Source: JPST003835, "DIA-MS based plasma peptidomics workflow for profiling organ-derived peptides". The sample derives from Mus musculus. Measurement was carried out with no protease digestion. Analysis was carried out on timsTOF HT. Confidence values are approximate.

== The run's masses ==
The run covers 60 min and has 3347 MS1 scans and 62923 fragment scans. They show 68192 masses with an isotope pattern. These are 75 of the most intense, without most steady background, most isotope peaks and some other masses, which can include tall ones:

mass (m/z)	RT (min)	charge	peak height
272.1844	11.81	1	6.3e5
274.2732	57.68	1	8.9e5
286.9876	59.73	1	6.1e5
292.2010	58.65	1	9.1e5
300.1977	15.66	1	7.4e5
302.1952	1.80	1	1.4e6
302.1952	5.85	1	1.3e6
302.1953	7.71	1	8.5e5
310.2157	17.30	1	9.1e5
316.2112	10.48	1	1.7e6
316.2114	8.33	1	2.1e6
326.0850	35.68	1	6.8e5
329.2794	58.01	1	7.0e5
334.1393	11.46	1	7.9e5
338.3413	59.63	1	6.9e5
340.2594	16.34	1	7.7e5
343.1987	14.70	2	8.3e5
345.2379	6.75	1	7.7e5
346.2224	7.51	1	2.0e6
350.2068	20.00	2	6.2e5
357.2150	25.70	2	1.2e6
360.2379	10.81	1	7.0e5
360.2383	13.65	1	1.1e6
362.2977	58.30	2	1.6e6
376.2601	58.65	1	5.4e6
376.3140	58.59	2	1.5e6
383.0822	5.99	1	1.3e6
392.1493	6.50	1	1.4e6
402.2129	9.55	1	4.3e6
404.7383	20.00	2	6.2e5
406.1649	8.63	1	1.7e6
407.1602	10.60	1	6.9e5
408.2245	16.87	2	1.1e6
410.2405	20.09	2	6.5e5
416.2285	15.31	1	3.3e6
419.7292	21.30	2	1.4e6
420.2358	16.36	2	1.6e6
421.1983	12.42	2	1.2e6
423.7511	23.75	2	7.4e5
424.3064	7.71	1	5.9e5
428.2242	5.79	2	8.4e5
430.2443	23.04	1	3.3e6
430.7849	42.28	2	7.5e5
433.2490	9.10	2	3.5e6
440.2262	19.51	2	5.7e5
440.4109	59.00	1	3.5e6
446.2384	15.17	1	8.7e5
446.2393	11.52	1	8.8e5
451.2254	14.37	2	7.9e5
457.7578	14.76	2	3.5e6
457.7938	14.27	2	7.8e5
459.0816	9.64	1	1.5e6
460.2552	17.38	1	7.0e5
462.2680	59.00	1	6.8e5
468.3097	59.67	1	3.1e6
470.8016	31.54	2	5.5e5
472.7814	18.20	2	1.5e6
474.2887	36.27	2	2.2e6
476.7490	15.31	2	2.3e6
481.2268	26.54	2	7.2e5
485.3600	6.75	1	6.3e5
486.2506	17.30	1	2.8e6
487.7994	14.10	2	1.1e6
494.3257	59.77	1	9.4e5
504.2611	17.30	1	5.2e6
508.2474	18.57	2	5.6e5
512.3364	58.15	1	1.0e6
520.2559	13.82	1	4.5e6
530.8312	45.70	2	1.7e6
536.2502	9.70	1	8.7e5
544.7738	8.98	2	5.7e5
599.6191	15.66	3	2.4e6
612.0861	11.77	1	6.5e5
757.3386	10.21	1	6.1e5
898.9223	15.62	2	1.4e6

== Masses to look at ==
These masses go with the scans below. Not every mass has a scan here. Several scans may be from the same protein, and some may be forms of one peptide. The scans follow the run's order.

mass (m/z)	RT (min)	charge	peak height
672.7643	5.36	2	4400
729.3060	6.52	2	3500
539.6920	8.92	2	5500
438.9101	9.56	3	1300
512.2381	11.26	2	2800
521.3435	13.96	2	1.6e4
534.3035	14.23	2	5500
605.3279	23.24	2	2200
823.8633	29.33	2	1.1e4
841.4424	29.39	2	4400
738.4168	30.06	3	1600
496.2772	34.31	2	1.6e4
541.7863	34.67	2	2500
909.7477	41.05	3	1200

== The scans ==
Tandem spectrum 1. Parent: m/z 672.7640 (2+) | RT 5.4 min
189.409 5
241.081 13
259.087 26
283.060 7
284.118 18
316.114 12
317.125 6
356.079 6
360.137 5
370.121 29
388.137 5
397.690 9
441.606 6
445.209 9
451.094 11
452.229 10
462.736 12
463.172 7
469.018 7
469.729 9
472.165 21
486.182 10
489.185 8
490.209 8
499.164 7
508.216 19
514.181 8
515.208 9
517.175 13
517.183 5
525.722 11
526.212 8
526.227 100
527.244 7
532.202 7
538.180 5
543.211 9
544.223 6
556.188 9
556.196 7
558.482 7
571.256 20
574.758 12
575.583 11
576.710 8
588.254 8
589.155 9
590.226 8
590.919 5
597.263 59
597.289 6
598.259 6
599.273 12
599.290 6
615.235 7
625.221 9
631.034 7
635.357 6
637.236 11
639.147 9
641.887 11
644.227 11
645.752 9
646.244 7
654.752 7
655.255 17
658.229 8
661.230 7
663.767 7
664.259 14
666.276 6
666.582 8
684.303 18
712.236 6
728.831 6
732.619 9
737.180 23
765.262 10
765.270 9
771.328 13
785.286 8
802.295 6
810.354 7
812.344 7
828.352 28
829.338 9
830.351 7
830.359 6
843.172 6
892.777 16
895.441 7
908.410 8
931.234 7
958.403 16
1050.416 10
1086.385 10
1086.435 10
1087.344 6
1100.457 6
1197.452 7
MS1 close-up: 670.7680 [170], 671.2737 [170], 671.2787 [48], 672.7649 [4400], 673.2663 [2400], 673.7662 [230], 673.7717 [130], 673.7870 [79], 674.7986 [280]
Peptide candidates:
1) EEEEGSSAPEGSH 99%
Peak identities:
- b2-H2O, 241.081
- internal EEG, 316.114
- a3, 360.137
- b3-H2O, 370.121
- b3, 388.137
- a4, 489.185
- b4-H2O, 499.164
- y5-H2O, 508.216
- b4, 517.175
- y5, 526.227
- b5-H2O, 556.188
- y6, 597.263
- b6, 661.230
- parent-H2O^2+, 663.767
- parent-NH3^2+, 664.259
- y7-H2O, 666.276
- y7, 684.303
- y8, 771.328
- y9-H2O, 810.354
- y9, 828.352
- y11, 1086.435
- y12-H2O, 1197.452

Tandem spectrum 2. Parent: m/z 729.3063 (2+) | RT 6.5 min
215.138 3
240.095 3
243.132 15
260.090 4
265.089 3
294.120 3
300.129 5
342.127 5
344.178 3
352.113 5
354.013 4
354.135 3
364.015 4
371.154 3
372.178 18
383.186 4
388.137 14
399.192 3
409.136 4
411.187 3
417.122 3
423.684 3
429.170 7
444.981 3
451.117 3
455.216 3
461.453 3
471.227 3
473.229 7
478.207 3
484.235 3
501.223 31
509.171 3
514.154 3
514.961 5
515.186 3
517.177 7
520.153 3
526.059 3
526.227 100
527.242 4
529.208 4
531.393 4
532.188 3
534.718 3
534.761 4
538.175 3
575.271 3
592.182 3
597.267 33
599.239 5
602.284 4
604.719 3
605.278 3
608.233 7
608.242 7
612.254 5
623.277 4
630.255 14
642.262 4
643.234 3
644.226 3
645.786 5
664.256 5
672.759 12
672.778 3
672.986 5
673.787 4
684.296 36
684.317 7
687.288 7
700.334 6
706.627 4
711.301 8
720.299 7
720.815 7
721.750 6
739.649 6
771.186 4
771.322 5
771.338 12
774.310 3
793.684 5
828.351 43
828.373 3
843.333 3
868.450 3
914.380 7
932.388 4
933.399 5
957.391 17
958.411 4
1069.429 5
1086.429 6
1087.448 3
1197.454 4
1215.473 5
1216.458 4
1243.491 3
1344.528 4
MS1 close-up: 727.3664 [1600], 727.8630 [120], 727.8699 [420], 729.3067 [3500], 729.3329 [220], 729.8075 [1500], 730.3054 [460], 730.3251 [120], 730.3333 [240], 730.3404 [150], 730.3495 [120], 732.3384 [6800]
Relative to scan 1, the neutral mass is about 113.08 Da heavier. Recurring here: that scan's y5, y6, y7, y8, y9 and y11. Moved by the same mass: scan 1's b3 to 501.223 (b4 here), b4 to 630.255 (b5 here), b6 to 774.310 (b7 here).
Peptide candidates:
1) IEEEEGSSAPEGSH 99%
Peak identities:
- a2, 215.138
- b2, 243.132
- y3, 300.129
- a3, 344.178
- internal PEGS, 371.154
- b3, 372.178
- internal EEE, 388.137
- y4, 429.170
- b4, 501.223
- internal EEEE, 517.177
- y5, 526.227
- y11-H2O^2+, 534.718
- y6, 597.267
- y12-H2O^2+, 599.239
- y12^2+, 608.242
- b5-H2O, 612.254
- b5, 630.255
- y13^2+, 672.759
- y7, 684.296
- b6, 687.288
- parent-H2O^2+, 720.299
- y8, 771.322
- b7, 774.310
- y9, 828.351
- b8-H2O, 843.333
- b9-H2O, 914.380
- b9, 932.388
- y10, 957.391
- y11, 1086.429
- y12-H2O, 1197.454
- y12, 1215.473
- y13, 1344.528

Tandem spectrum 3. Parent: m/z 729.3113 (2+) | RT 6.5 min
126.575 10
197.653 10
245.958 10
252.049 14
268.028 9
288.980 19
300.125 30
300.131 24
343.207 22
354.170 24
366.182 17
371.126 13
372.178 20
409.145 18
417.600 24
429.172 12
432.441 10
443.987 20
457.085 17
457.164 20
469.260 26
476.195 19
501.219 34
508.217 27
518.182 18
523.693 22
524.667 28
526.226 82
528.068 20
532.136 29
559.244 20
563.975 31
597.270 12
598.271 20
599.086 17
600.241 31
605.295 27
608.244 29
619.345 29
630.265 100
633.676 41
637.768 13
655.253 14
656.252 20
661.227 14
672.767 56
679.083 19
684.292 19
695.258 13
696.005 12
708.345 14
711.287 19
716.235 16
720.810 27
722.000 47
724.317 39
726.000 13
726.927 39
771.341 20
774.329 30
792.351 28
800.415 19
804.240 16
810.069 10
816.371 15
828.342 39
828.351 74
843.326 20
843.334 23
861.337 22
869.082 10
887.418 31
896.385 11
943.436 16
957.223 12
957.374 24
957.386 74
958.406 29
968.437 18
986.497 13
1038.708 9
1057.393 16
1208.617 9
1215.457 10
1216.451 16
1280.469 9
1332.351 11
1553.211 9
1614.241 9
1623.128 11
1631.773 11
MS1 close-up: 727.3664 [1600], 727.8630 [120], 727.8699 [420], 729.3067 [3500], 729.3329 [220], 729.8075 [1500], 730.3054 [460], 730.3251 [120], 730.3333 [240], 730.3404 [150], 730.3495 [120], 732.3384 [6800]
Same precursor as scan 2 and at about the same time. The peaks in common include that scan's y5, y6, y7, y9, y10, y12, y12^2+ and y13^2+.
Peptide candidates:
1) IEEEEGSSAPEGSH 90%
Peak identities:
- y3, 300.131
- b3-H2O, 354.170
- b3, 372.178
- y4, 429.172
- b4, 501.219
- y5-H2O, 508.217
- y5, 526.226
- y6, 597.270
- y12^2+, 608.244
- b5, 630.265
- y13^2+, 672.767
- y7, 684.292
- y8, 771.341
- b7, 774.329
- y9, 828.351
- b8-H2O, 843.334
- b8, 861.337
- y10, 957.386
- y12, 1215.457

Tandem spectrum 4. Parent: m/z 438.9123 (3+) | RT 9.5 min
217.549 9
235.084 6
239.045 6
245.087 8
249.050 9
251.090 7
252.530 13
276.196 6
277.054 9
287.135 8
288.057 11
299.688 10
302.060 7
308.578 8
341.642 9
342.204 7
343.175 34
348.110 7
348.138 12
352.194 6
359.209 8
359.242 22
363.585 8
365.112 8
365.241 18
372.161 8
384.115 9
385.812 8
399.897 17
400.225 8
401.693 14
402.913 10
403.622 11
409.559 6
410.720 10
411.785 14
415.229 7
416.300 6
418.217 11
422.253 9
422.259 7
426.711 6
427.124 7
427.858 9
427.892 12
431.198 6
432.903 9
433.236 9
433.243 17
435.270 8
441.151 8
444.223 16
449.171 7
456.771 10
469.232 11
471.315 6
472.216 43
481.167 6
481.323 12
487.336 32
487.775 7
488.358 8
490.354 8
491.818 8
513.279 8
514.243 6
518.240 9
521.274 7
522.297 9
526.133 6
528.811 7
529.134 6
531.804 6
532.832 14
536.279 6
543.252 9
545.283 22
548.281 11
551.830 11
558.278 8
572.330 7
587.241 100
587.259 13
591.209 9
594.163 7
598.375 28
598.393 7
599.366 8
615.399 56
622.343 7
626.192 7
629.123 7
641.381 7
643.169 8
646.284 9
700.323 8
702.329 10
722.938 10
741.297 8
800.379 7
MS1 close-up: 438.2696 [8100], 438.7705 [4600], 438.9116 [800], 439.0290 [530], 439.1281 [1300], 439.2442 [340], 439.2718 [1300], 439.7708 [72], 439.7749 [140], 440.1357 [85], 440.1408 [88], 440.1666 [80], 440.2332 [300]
Peptide candidates:
1) RDAEDLQKRLA 95%
Peak identities:
- y5-NH3^2+, 299.688
- b3, 343.175
- y3, 359.242
- y7^2+, 422.253
- parent-H2O^3+, 432.903
- parent-NH3^3+, 433.236
- a4, 444.223
- b4, 472.216
- y4, 487.336
- y9^2+, 522.297
- b9-NH3^2+, 548.281
- b5, 587.241
- y5-NH3, 598.375
- y5, 615.399
- b6, 700.323

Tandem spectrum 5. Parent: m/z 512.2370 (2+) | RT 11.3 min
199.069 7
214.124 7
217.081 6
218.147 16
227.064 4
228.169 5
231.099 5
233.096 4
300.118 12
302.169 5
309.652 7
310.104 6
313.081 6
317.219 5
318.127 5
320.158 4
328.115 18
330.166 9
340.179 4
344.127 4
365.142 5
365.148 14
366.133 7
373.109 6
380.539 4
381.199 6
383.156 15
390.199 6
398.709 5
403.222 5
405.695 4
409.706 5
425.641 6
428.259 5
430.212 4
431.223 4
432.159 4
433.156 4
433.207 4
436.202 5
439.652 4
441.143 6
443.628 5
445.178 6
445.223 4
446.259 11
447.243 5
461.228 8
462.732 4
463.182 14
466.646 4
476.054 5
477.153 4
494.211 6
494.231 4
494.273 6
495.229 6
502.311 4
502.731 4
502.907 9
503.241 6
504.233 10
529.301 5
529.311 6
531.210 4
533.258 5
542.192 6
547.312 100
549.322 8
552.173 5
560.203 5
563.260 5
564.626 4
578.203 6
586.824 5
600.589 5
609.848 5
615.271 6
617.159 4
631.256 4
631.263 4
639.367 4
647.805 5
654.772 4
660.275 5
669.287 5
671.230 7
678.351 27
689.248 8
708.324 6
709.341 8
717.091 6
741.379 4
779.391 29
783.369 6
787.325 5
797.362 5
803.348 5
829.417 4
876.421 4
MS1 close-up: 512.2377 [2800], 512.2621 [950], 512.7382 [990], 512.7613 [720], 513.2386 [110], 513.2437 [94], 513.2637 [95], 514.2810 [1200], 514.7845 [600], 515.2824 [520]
Peptide candidates:
1) EDTMTEVKA 99%
Peak identities:
- a2, 217.081
- y2, 218.147
- b2-H2O, 227.064
- y3, 317.219
- a3, 318.127
- b3-H2O, 328.115
- internal TEV, 330.166
- y7-H2O^2+, 381.199
- y7^2+, 390.199
- y4, 446.259
- internal TMTE, 463.182
- b4, 477.153
- parent-H2O^2+, 503.241
- y5-H2O, 529.301
- y5, 547.312
- b5-H2O, 560.203
- b5, 578.203
- y6, 678.351
- b6-H2O, 689.248
- y7, 779.391
- y8-H2O, 876.421

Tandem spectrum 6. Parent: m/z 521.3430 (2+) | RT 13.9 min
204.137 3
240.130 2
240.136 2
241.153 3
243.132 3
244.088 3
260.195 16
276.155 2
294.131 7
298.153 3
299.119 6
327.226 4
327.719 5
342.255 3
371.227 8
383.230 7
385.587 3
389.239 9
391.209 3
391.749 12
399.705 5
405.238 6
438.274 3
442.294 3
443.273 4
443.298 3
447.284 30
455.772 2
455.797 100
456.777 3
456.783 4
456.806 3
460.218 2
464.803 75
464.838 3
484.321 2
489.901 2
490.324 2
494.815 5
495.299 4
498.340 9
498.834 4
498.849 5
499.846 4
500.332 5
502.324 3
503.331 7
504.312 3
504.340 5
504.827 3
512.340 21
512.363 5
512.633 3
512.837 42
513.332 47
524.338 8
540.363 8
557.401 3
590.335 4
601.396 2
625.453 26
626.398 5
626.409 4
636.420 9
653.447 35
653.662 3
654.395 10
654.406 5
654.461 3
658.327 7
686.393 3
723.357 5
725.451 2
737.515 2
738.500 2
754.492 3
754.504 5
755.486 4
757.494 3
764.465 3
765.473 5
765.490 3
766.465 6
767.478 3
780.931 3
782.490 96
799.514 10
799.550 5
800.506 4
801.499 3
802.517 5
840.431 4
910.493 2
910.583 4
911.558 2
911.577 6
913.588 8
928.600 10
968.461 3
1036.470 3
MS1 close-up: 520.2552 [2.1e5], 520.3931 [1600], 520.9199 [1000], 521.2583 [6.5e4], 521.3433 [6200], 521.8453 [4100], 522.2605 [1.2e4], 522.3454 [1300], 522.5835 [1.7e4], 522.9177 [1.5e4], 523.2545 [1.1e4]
Peptide candidates:
1) KGVRVLEKL 99%
Peak identities:
- y2, 260.195
- b6^2+, 327.226
- y3-H2O, 371.227
- y3, 389.239
- b7^2+, 391.749
- b8-NH3^2+, 447.284
- b8^2+, 455.797
- y4, 502.324
- parent-H2O^2+, 512.340
- b5, 540.363
- y5, 601.396
- a6, 625.453
- b6-NH3, 636.420
- b6, 653.447
- a7, 754.492
- y6, 757.494
- b7, 782.490
- b8, 910.583
- y8, 913.588

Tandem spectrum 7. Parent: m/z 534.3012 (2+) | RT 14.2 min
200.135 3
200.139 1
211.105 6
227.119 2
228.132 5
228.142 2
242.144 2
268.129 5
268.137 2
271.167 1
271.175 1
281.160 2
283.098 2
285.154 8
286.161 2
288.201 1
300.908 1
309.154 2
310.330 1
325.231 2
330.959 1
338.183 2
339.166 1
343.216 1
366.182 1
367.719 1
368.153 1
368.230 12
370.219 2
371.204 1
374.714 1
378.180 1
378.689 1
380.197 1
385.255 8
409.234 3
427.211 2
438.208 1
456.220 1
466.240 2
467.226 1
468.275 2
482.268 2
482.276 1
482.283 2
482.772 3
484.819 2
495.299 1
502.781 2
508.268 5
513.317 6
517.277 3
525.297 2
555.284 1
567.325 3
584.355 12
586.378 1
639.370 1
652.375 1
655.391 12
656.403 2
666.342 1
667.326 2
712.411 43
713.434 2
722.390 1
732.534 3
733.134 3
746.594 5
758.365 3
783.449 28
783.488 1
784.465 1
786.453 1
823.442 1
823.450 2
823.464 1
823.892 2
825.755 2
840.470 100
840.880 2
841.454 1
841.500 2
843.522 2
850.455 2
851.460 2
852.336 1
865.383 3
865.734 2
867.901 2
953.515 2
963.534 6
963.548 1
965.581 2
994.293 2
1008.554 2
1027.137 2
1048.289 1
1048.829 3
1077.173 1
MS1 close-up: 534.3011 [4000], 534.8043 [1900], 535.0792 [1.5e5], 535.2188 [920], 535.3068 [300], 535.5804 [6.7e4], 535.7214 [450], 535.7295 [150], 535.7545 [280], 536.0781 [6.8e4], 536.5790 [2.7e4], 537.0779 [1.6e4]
Peptide candidates:
1) NLGAGAAQPLR 99%
Peak identities:
- a2, 200.139
- b2-NH3, 211.105
- b2, 228.132
- b3-NH3, 268.129
- y2-NH3, 271.175
- b3, 285.154
- y2, 288.201
- b4-H2O, 338.183
- b4-NH3, 339.166
- y3-NH3, 368.230
- y3, 385.255
- b6-H2O, 466.240
- b6-NH3, 467.226
- y4, 513.317
- parent-H2O^2+, 525.297
- b7, 555.284
- y5-NH3, 567.325
- y5, 584.355
- y6, 655.391
- y7, 712.411
- y8, 783.449
- y9-NH3, 823.442
- y9, 840.470

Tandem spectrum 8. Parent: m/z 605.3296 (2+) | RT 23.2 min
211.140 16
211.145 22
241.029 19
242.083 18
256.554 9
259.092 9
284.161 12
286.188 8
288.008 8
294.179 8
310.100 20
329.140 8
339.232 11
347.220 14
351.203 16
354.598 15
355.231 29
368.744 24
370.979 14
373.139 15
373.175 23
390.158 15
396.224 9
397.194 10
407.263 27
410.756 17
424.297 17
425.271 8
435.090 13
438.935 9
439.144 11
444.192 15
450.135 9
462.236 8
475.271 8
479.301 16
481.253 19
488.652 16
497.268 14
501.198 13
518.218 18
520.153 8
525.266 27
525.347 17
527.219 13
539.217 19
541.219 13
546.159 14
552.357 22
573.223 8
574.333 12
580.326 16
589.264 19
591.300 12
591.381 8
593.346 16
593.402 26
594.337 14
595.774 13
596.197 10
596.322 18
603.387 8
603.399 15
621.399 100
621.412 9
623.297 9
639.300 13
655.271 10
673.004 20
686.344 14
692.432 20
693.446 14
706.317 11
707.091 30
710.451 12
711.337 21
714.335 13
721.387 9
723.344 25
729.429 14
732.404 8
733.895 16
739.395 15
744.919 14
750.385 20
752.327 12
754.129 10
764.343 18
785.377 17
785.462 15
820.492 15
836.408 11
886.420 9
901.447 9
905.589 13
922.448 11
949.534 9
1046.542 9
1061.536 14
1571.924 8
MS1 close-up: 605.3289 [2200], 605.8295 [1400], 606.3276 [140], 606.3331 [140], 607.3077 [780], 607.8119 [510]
Peptide candidates:
1) PIITPVAQENQ 99%
Peak identities:
- b2, 211.145
- y3-NH3, 373.139
- y3, 390.158
- internal PVAQ, 396.224
- b4-H2O, 407.263
- b4, 425.271
- y4-NH3, 501.198
- y4, 518.218
- internal PVAQE, 525.266
- y5, 589.264
- a6, 593.402
- parent-H2O^2+, 596.322
- b6-H2O, 603.387
- b6, 621.399
- b7, 692.432
- y7, 785.377
- b8, 820.492
- y8, 886.420
- b9, 949.534
- b10-NH3, 1046.542

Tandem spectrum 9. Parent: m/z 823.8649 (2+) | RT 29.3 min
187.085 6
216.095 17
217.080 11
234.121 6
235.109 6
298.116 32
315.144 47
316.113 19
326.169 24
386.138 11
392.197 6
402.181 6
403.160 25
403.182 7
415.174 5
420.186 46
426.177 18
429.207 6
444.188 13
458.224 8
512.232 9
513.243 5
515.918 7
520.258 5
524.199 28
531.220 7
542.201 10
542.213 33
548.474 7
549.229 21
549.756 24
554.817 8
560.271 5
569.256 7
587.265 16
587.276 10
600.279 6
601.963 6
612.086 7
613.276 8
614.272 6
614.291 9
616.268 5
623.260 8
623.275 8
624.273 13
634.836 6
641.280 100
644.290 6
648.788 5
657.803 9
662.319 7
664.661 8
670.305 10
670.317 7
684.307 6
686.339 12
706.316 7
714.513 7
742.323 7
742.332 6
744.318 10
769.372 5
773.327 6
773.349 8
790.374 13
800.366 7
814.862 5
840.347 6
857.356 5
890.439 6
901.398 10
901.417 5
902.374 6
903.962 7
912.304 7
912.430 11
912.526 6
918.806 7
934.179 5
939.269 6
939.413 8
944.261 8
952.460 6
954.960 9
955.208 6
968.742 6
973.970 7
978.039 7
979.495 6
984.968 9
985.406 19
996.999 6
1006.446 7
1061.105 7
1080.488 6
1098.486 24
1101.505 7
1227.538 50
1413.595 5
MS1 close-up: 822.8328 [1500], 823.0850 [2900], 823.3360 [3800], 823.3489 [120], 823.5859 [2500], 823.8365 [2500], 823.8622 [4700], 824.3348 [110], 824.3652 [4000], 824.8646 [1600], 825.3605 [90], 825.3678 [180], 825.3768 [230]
Peptide candidates:
1) EGEPEVTDQLEWQS 99%
Peak identities:
- y2-H2O, 216.095
- y2-NH3, 217.080
- internal WQ, 315.144
- b3, 316.113
- internal PEV, 326.169
- y3-H2O, 402.181
- y3-NH3, 403.160
- y3, 420.186
- internal EWQ-H2O, 426.177
- internal EWQ, 444.188
- internal TDQL, 458.224
- b5-H2O, 524.199
- y4-H2O, 531.220
- b5, 542.213
- y4, 549.229
- b6-H2O, 623.275
- b6, 641.280
- y5, 662.319
- internal PEVTDQ, 670.305
- b7, 742.323
- y6-NH3, 773.349
- y6, 790.374
- parent-H2O^2+, 814.862
- b8, 857.356
- b9, 985.406
- y8, 1006.446
- b10-H2O, 1080.488
- b10, 1098.486
- b11, 1227.538
- b12, 1413.595

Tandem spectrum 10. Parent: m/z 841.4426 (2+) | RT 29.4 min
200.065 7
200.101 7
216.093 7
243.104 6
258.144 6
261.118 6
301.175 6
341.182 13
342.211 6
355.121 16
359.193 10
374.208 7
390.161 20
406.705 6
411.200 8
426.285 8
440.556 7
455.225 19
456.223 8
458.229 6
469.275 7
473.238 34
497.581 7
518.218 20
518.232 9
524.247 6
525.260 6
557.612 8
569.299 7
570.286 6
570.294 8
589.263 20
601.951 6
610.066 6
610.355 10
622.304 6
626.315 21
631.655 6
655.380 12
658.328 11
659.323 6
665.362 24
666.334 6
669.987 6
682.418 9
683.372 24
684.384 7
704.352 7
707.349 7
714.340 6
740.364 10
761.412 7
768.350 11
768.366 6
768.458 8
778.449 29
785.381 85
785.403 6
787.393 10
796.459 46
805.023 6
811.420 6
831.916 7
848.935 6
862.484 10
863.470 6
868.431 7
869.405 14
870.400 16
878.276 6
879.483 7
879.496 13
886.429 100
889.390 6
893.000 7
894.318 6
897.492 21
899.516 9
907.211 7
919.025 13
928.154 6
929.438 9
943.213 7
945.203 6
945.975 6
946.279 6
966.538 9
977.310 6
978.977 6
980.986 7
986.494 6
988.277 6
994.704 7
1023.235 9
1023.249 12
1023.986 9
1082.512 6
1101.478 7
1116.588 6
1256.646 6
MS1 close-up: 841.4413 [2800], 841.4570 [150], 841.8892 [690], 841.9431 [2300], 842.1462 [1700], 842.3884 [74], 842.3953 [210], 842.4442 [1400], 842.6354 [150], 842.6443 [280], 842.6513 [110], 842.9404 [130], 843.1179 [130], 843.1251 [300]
Relative to scan 8, the neutral mass is about 472.23 Da heavier. The peaks in common include scan 8's y3, y4, y5, y7 and y8. Moved by the same mass: that scan's b2 to 683.372 (b7 here), b4 to 897.492 (b9 here).
Peptide candidates:
1) SVATNPIITPVAQENQ 99%
Peak identities:
- internal AQ, 200.101
- b3, 258.144
- y2, 261.118
- b4-H2O, 341.182
- b4, 359.193
- y3, 390.161
- b5-H2O, 455.225
- b5, 473.238
- y4, 518.218
- b6, 570.286
- y5, 589.263
- a7, 655.380
- b7-H2O, 665.362
- b7-NH3, 666.334
- b7, 683.372
- y7-NH3, 768.350
- a8, 768.458
- b8-H2O, 778.449
- y7, 785.381
- b8, 796.459
- y8-H2O, 868.431
- y8-NH3, 869.405
- b9-H2O, 879.496
- y8, 886.429
- b9, 897.492

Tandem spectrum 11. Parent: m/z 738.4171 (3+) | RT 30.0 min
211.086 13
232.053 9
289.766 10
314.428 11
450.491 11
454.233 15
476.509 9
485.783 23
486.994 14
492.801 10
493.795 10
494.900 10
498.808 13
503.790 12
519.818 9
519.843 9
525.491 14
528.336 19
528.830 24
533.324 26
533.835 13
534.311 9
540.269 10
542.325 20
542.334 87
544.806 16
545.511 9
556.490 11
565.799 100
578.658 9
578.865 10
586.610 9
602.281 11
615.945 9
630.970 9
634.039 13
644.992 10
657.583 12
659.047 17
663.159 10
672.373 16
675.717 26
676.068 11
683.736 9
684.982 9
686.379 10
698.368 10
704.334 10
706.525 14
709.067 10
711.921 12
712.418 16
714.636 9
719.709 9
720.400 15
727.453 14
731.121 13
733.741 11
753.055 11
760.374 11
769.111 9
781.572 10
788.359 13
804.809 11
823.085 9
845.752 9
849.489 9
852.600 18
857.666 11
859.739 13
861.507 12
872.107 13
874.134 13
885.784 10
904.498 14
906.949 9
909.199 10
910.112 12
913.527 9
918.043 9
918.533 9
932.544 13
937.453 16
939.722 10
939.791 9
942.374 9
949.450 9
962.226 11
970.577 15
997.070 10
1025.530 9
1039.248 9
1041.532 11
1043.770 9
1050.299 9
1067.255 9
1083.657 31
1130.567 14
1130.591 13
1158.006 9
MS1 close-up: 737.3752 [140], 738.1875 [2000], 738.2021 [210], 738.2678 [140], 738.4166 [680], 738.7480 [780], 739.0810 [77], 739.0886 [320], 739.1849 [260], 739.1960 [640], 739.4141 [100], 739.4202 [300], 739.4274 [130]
Peptide candidates:
1) STGAAKAVGKVIPELNGKLTGMA 90%
Peak identities:
- internal PELN, 454.233
- b11^2+, 485.783
- b12-H2O^2+, 533.324
- b12^2+, 542.334
- y11^2+, 565.799
- b8, 686.379
- b15^2+, 711.921
- b15^2+ iso1, 712.418
- y17^2+, 849.489
- b18^2+, 861.507
- y9, 904.498
- y18^2+, 913.527
- b19^2+, 918.043
- b11, 970.577
- b21^2+, 997.070
- b12, 1083.657
- y11, 1130.591

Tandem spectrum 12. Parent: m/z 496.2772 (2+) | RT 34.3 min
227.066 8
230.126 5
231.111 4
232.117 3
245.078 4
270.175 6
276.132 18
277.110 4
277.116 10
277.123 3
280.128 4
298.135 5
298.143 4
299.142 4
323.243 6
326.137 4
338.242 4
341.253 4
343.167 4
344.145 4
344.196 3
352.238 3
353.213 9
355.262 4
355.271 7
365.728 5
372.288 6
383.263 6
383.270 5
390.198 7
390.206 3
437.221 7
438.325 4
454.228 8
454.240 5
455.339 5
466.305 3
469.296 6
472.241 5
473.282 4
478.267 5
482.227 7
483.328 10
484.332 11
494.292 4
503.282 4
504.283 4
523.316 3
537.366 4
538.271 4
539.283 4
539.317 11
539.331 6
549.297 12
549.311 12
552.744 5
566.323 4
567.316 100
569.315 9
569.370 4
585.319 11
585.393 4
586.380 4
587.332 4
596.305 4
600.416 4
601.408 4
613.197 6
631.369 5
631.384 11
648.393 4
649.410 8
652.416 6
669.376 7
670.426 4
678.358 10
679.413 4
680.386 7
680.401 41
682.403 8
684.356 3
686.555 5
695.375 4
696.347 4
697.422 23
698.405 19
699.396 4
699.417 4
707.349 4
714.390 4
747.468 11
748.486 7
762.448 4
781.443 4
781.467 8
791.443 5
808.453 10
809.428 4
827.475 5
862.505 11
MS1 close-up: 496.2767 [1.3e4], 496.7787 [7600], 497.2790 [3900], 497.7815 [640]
Peptide candidates:
1) EDVKLLQF 99%
Peak identities:
- b2-H2O, 227.066
- b2, 245.078
- y2-H2O, 276.132
- y2-NH3, 277.116
- b3-H2O, 326.137
- internal VKL, 341.253
- b3, 344.145
- internal KLL, 355.271
- y6-NH3^2+, 365.728
- y3-NH3, 390.206
- b4-H2O, 454.228
- b4, 472.241
- internal KLLQ, 483.328
- y4-NH3, 503.282
- b5-H2O, 567.316
- b5, 585.319
- y5-NH3, 631.384
- b6-H2O, 680.401
- b6, 698.405
- y6, 747.468
- b7-H2O, 808.453
- b7-NH3, 809.428
- y7, 862.505

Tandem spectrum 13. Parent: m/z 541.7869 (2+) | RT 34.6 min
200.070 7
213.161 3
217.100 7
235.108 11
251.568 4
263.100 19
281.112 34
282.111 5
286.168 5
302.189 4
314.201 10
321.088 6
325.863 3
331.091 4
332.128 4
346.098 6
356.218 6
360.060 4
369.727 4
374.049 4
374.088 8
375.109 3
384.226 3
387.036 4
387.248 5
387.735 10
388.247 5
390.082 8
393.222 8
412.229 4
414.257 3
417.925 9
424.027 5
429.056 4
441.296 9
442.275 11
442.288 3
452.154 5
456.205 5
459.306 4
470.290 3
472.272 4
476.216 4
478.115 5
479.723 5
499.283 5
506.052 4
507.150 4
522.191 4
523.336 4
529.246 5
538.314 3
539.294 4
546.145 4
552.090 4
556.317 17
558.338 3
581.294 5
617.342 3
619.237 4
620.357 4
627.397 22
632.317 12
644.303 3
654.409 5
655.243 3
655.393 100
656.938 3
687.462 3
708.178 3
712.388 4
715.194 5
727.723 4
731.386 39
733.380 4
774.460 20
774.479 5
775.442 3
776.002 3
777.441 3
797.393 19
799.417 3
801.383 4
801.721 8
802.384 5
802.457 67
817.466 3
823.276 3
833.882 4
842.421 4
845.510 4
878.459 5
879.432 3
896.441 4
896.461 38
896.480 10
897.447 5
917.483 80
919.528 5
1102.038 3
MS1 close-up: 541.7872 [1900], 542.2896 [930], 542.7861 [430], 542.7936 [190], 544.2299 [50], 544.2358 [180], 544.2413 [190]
Peptide candidates:
1) SVVRNVFDF 99%
Peak identities:
- y2-H2O, 263.100
- y2, 281.112
- b7-NH3^2+, 393.222
- b4, 442.275
- internal NVFD, 476.216
- b5-H2O, 538.314
- b5-NH3, 539.294
- b5, 556.317
- a6, 627.397
- b6, 655.393
- a7, 774.460
- y6, 797.393
- b7, 802.457
- y7-H2O, 878.459
- y7-NH3, 879.432
- y7, 896.461
- b8, 917.483

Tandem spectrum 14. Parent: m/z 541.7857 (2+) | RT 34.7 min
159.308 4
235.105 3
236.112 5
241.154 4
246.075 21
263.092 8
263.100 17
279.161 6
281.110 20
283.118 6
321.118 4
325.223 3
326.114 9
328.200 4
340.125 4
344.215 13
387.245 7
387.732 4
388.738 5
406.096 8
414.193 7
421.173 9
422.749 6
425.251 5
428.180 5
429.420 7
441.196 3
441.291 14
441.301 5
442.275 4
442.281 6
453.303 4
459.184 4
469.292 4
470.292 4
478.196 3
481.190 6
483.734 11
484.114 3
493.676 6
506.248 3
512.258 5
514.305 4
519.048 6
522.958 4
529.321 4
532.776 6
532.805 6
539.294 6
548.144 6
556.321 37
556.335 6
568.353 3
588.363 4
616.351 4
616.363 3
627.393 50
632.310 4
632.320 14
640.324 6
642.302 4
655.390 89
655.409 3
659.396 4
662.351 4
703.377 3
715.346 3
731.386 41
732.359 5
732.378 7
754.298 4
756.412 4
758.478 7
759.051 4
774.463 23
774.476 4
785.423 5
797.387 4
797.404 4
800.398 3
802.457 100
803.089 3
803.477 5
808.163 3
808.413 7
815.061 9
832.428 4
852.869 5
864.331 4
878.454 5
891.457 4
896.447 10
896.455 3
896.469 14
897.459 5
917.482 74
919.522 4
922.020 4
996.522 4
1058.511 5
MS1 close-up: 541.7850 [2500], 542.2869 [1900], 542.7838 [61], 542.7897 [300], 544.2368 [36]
Same precursor as scan 13 and at about the same time. The peaks in common include that scan's b4, b5, b6, b7, b8, y2, y6 and y7.
Peptide candidates:
1) SVVRNVFDF 99%
Peak identities:
- y2-H2O, 263.100
- y2, 281.110
- b6^2+, 328.200
- b4-NH3, 425.251
- y3, 428.180
- b4, 442.275
- internal VVRN, 469.292
- parent-H2O^2+, 532.776
- b5-NH3, 539.294
- b5, 556.321
- a6, 627.393
- b6, 655.390
- a7, 774.463
- b7-NH3, 785.423
- y6, 797.387
- b7, 802.457
- y7-H2O, 878.454
- y7, 896.469
- b8, 917.482

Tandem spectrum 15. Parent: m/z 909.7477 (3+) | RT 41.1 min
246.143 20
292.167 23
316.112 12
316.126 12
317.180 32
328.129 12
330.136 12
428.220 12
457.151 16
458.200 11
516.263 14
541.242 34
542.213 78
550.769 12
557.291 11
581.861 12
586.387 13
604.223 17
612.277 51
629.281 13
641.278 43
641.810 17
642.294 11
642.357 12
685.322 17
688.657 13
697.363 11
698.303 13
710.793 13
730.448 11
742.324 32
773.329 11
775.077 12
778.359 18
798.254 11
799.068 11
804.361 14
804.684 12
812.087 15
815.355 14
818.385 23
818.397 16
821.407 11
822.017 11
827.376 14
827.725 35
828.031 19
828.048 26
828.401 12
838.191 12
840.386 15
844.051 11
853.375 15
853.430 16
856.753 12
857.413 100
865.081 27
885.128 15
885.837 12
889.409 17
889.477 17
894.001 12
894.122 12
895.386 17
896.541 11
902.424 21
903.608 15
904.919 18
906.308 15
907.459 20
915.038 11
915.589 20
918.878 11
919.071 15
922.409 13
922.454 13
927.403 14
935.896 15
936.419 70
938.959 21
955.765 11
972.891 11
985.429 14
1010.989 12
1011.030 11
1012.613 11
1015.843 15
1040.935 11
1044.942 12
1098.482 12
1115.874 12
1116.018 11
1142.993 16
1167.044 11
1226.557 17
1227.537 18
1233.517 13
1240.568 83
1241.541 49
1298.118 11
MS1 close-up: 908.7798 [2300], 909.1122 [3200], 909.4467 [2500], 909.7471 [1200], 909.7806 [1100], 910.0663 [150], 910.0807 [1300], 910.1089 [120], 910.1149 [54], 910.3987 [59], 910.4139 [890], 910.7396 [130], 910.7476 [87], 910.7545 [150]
Relative to scan 9, the neutral mass is about 1080.51 Da heavier. Recurring here: that scan's b3, b5, b6, b7, b10 and b11.
Peptide candidates:
1) EGEPEVTDQLEWQSNQPWEQALN 90%
Peak identities:
- y2, 246.143
- b3, 316.112
- y3, 317.180
- y4-NH3, 428.220
- internal QSNQ, 458.200
- internal QPWE, 541.242
- b5, 542.213
- internal PWEQA, 612.277
- b6, 641.278
- b7, 742.324
- y7-NH3, 840.386
- y7, 857.413
- b10, 1098.482
- b11, 1227.537

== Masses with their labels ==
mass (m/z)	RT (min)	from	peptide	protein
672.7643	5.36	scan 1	EEEEGSSAPEGSH	Asprv1
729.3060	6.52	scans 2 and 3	IEEEEGSSAPEGSH	Asprv1
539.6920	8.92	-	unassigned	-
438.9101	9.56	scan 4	RDAEDLQKRLA	Apoe
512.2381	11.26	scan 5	EDTMTEVKA	Apoe
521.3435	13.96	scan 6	KGVRVLEKL	Actr2
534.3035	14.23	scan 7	NLGAGAAQPLR	Apoe
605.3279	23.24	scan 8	PIITPVAQENQ	Apoe
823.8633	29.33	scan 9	EGEPEVTDQLEWQS	Apoe
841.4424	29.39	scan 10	SVATNPIITPVAQENQ	Apoe
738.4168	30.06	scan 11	STGAAKAVGKVIPELNGKLTGMA	Gapdh
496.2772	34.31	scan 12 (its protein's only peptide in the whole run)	EDVKLLQF	Polr2a (rests on one peptide)
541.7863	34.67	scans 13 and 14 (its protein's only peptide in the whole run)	SVVRNVFDF	Vwa8 (rests on one peptide)
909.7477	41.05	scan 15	EGEPEVTDQLEWQSNQPWEQALN	Apoe

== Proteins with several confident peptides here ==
- Scans 1, 2 and 3: 2 peptides of Retroviral-like aspartic protease 1 (Asprv1, Q09PK2). These scans cover residues 326-339 of its 339 residues.
- Scans 4, 5, 7, 8, 9, 10 and 15: 7 peptides of Apolipoprotein E (Apoe, P08226). These scans cover residues 19-41, 75-83, 160-170, 204-214 and 296-311 of its 311 residues.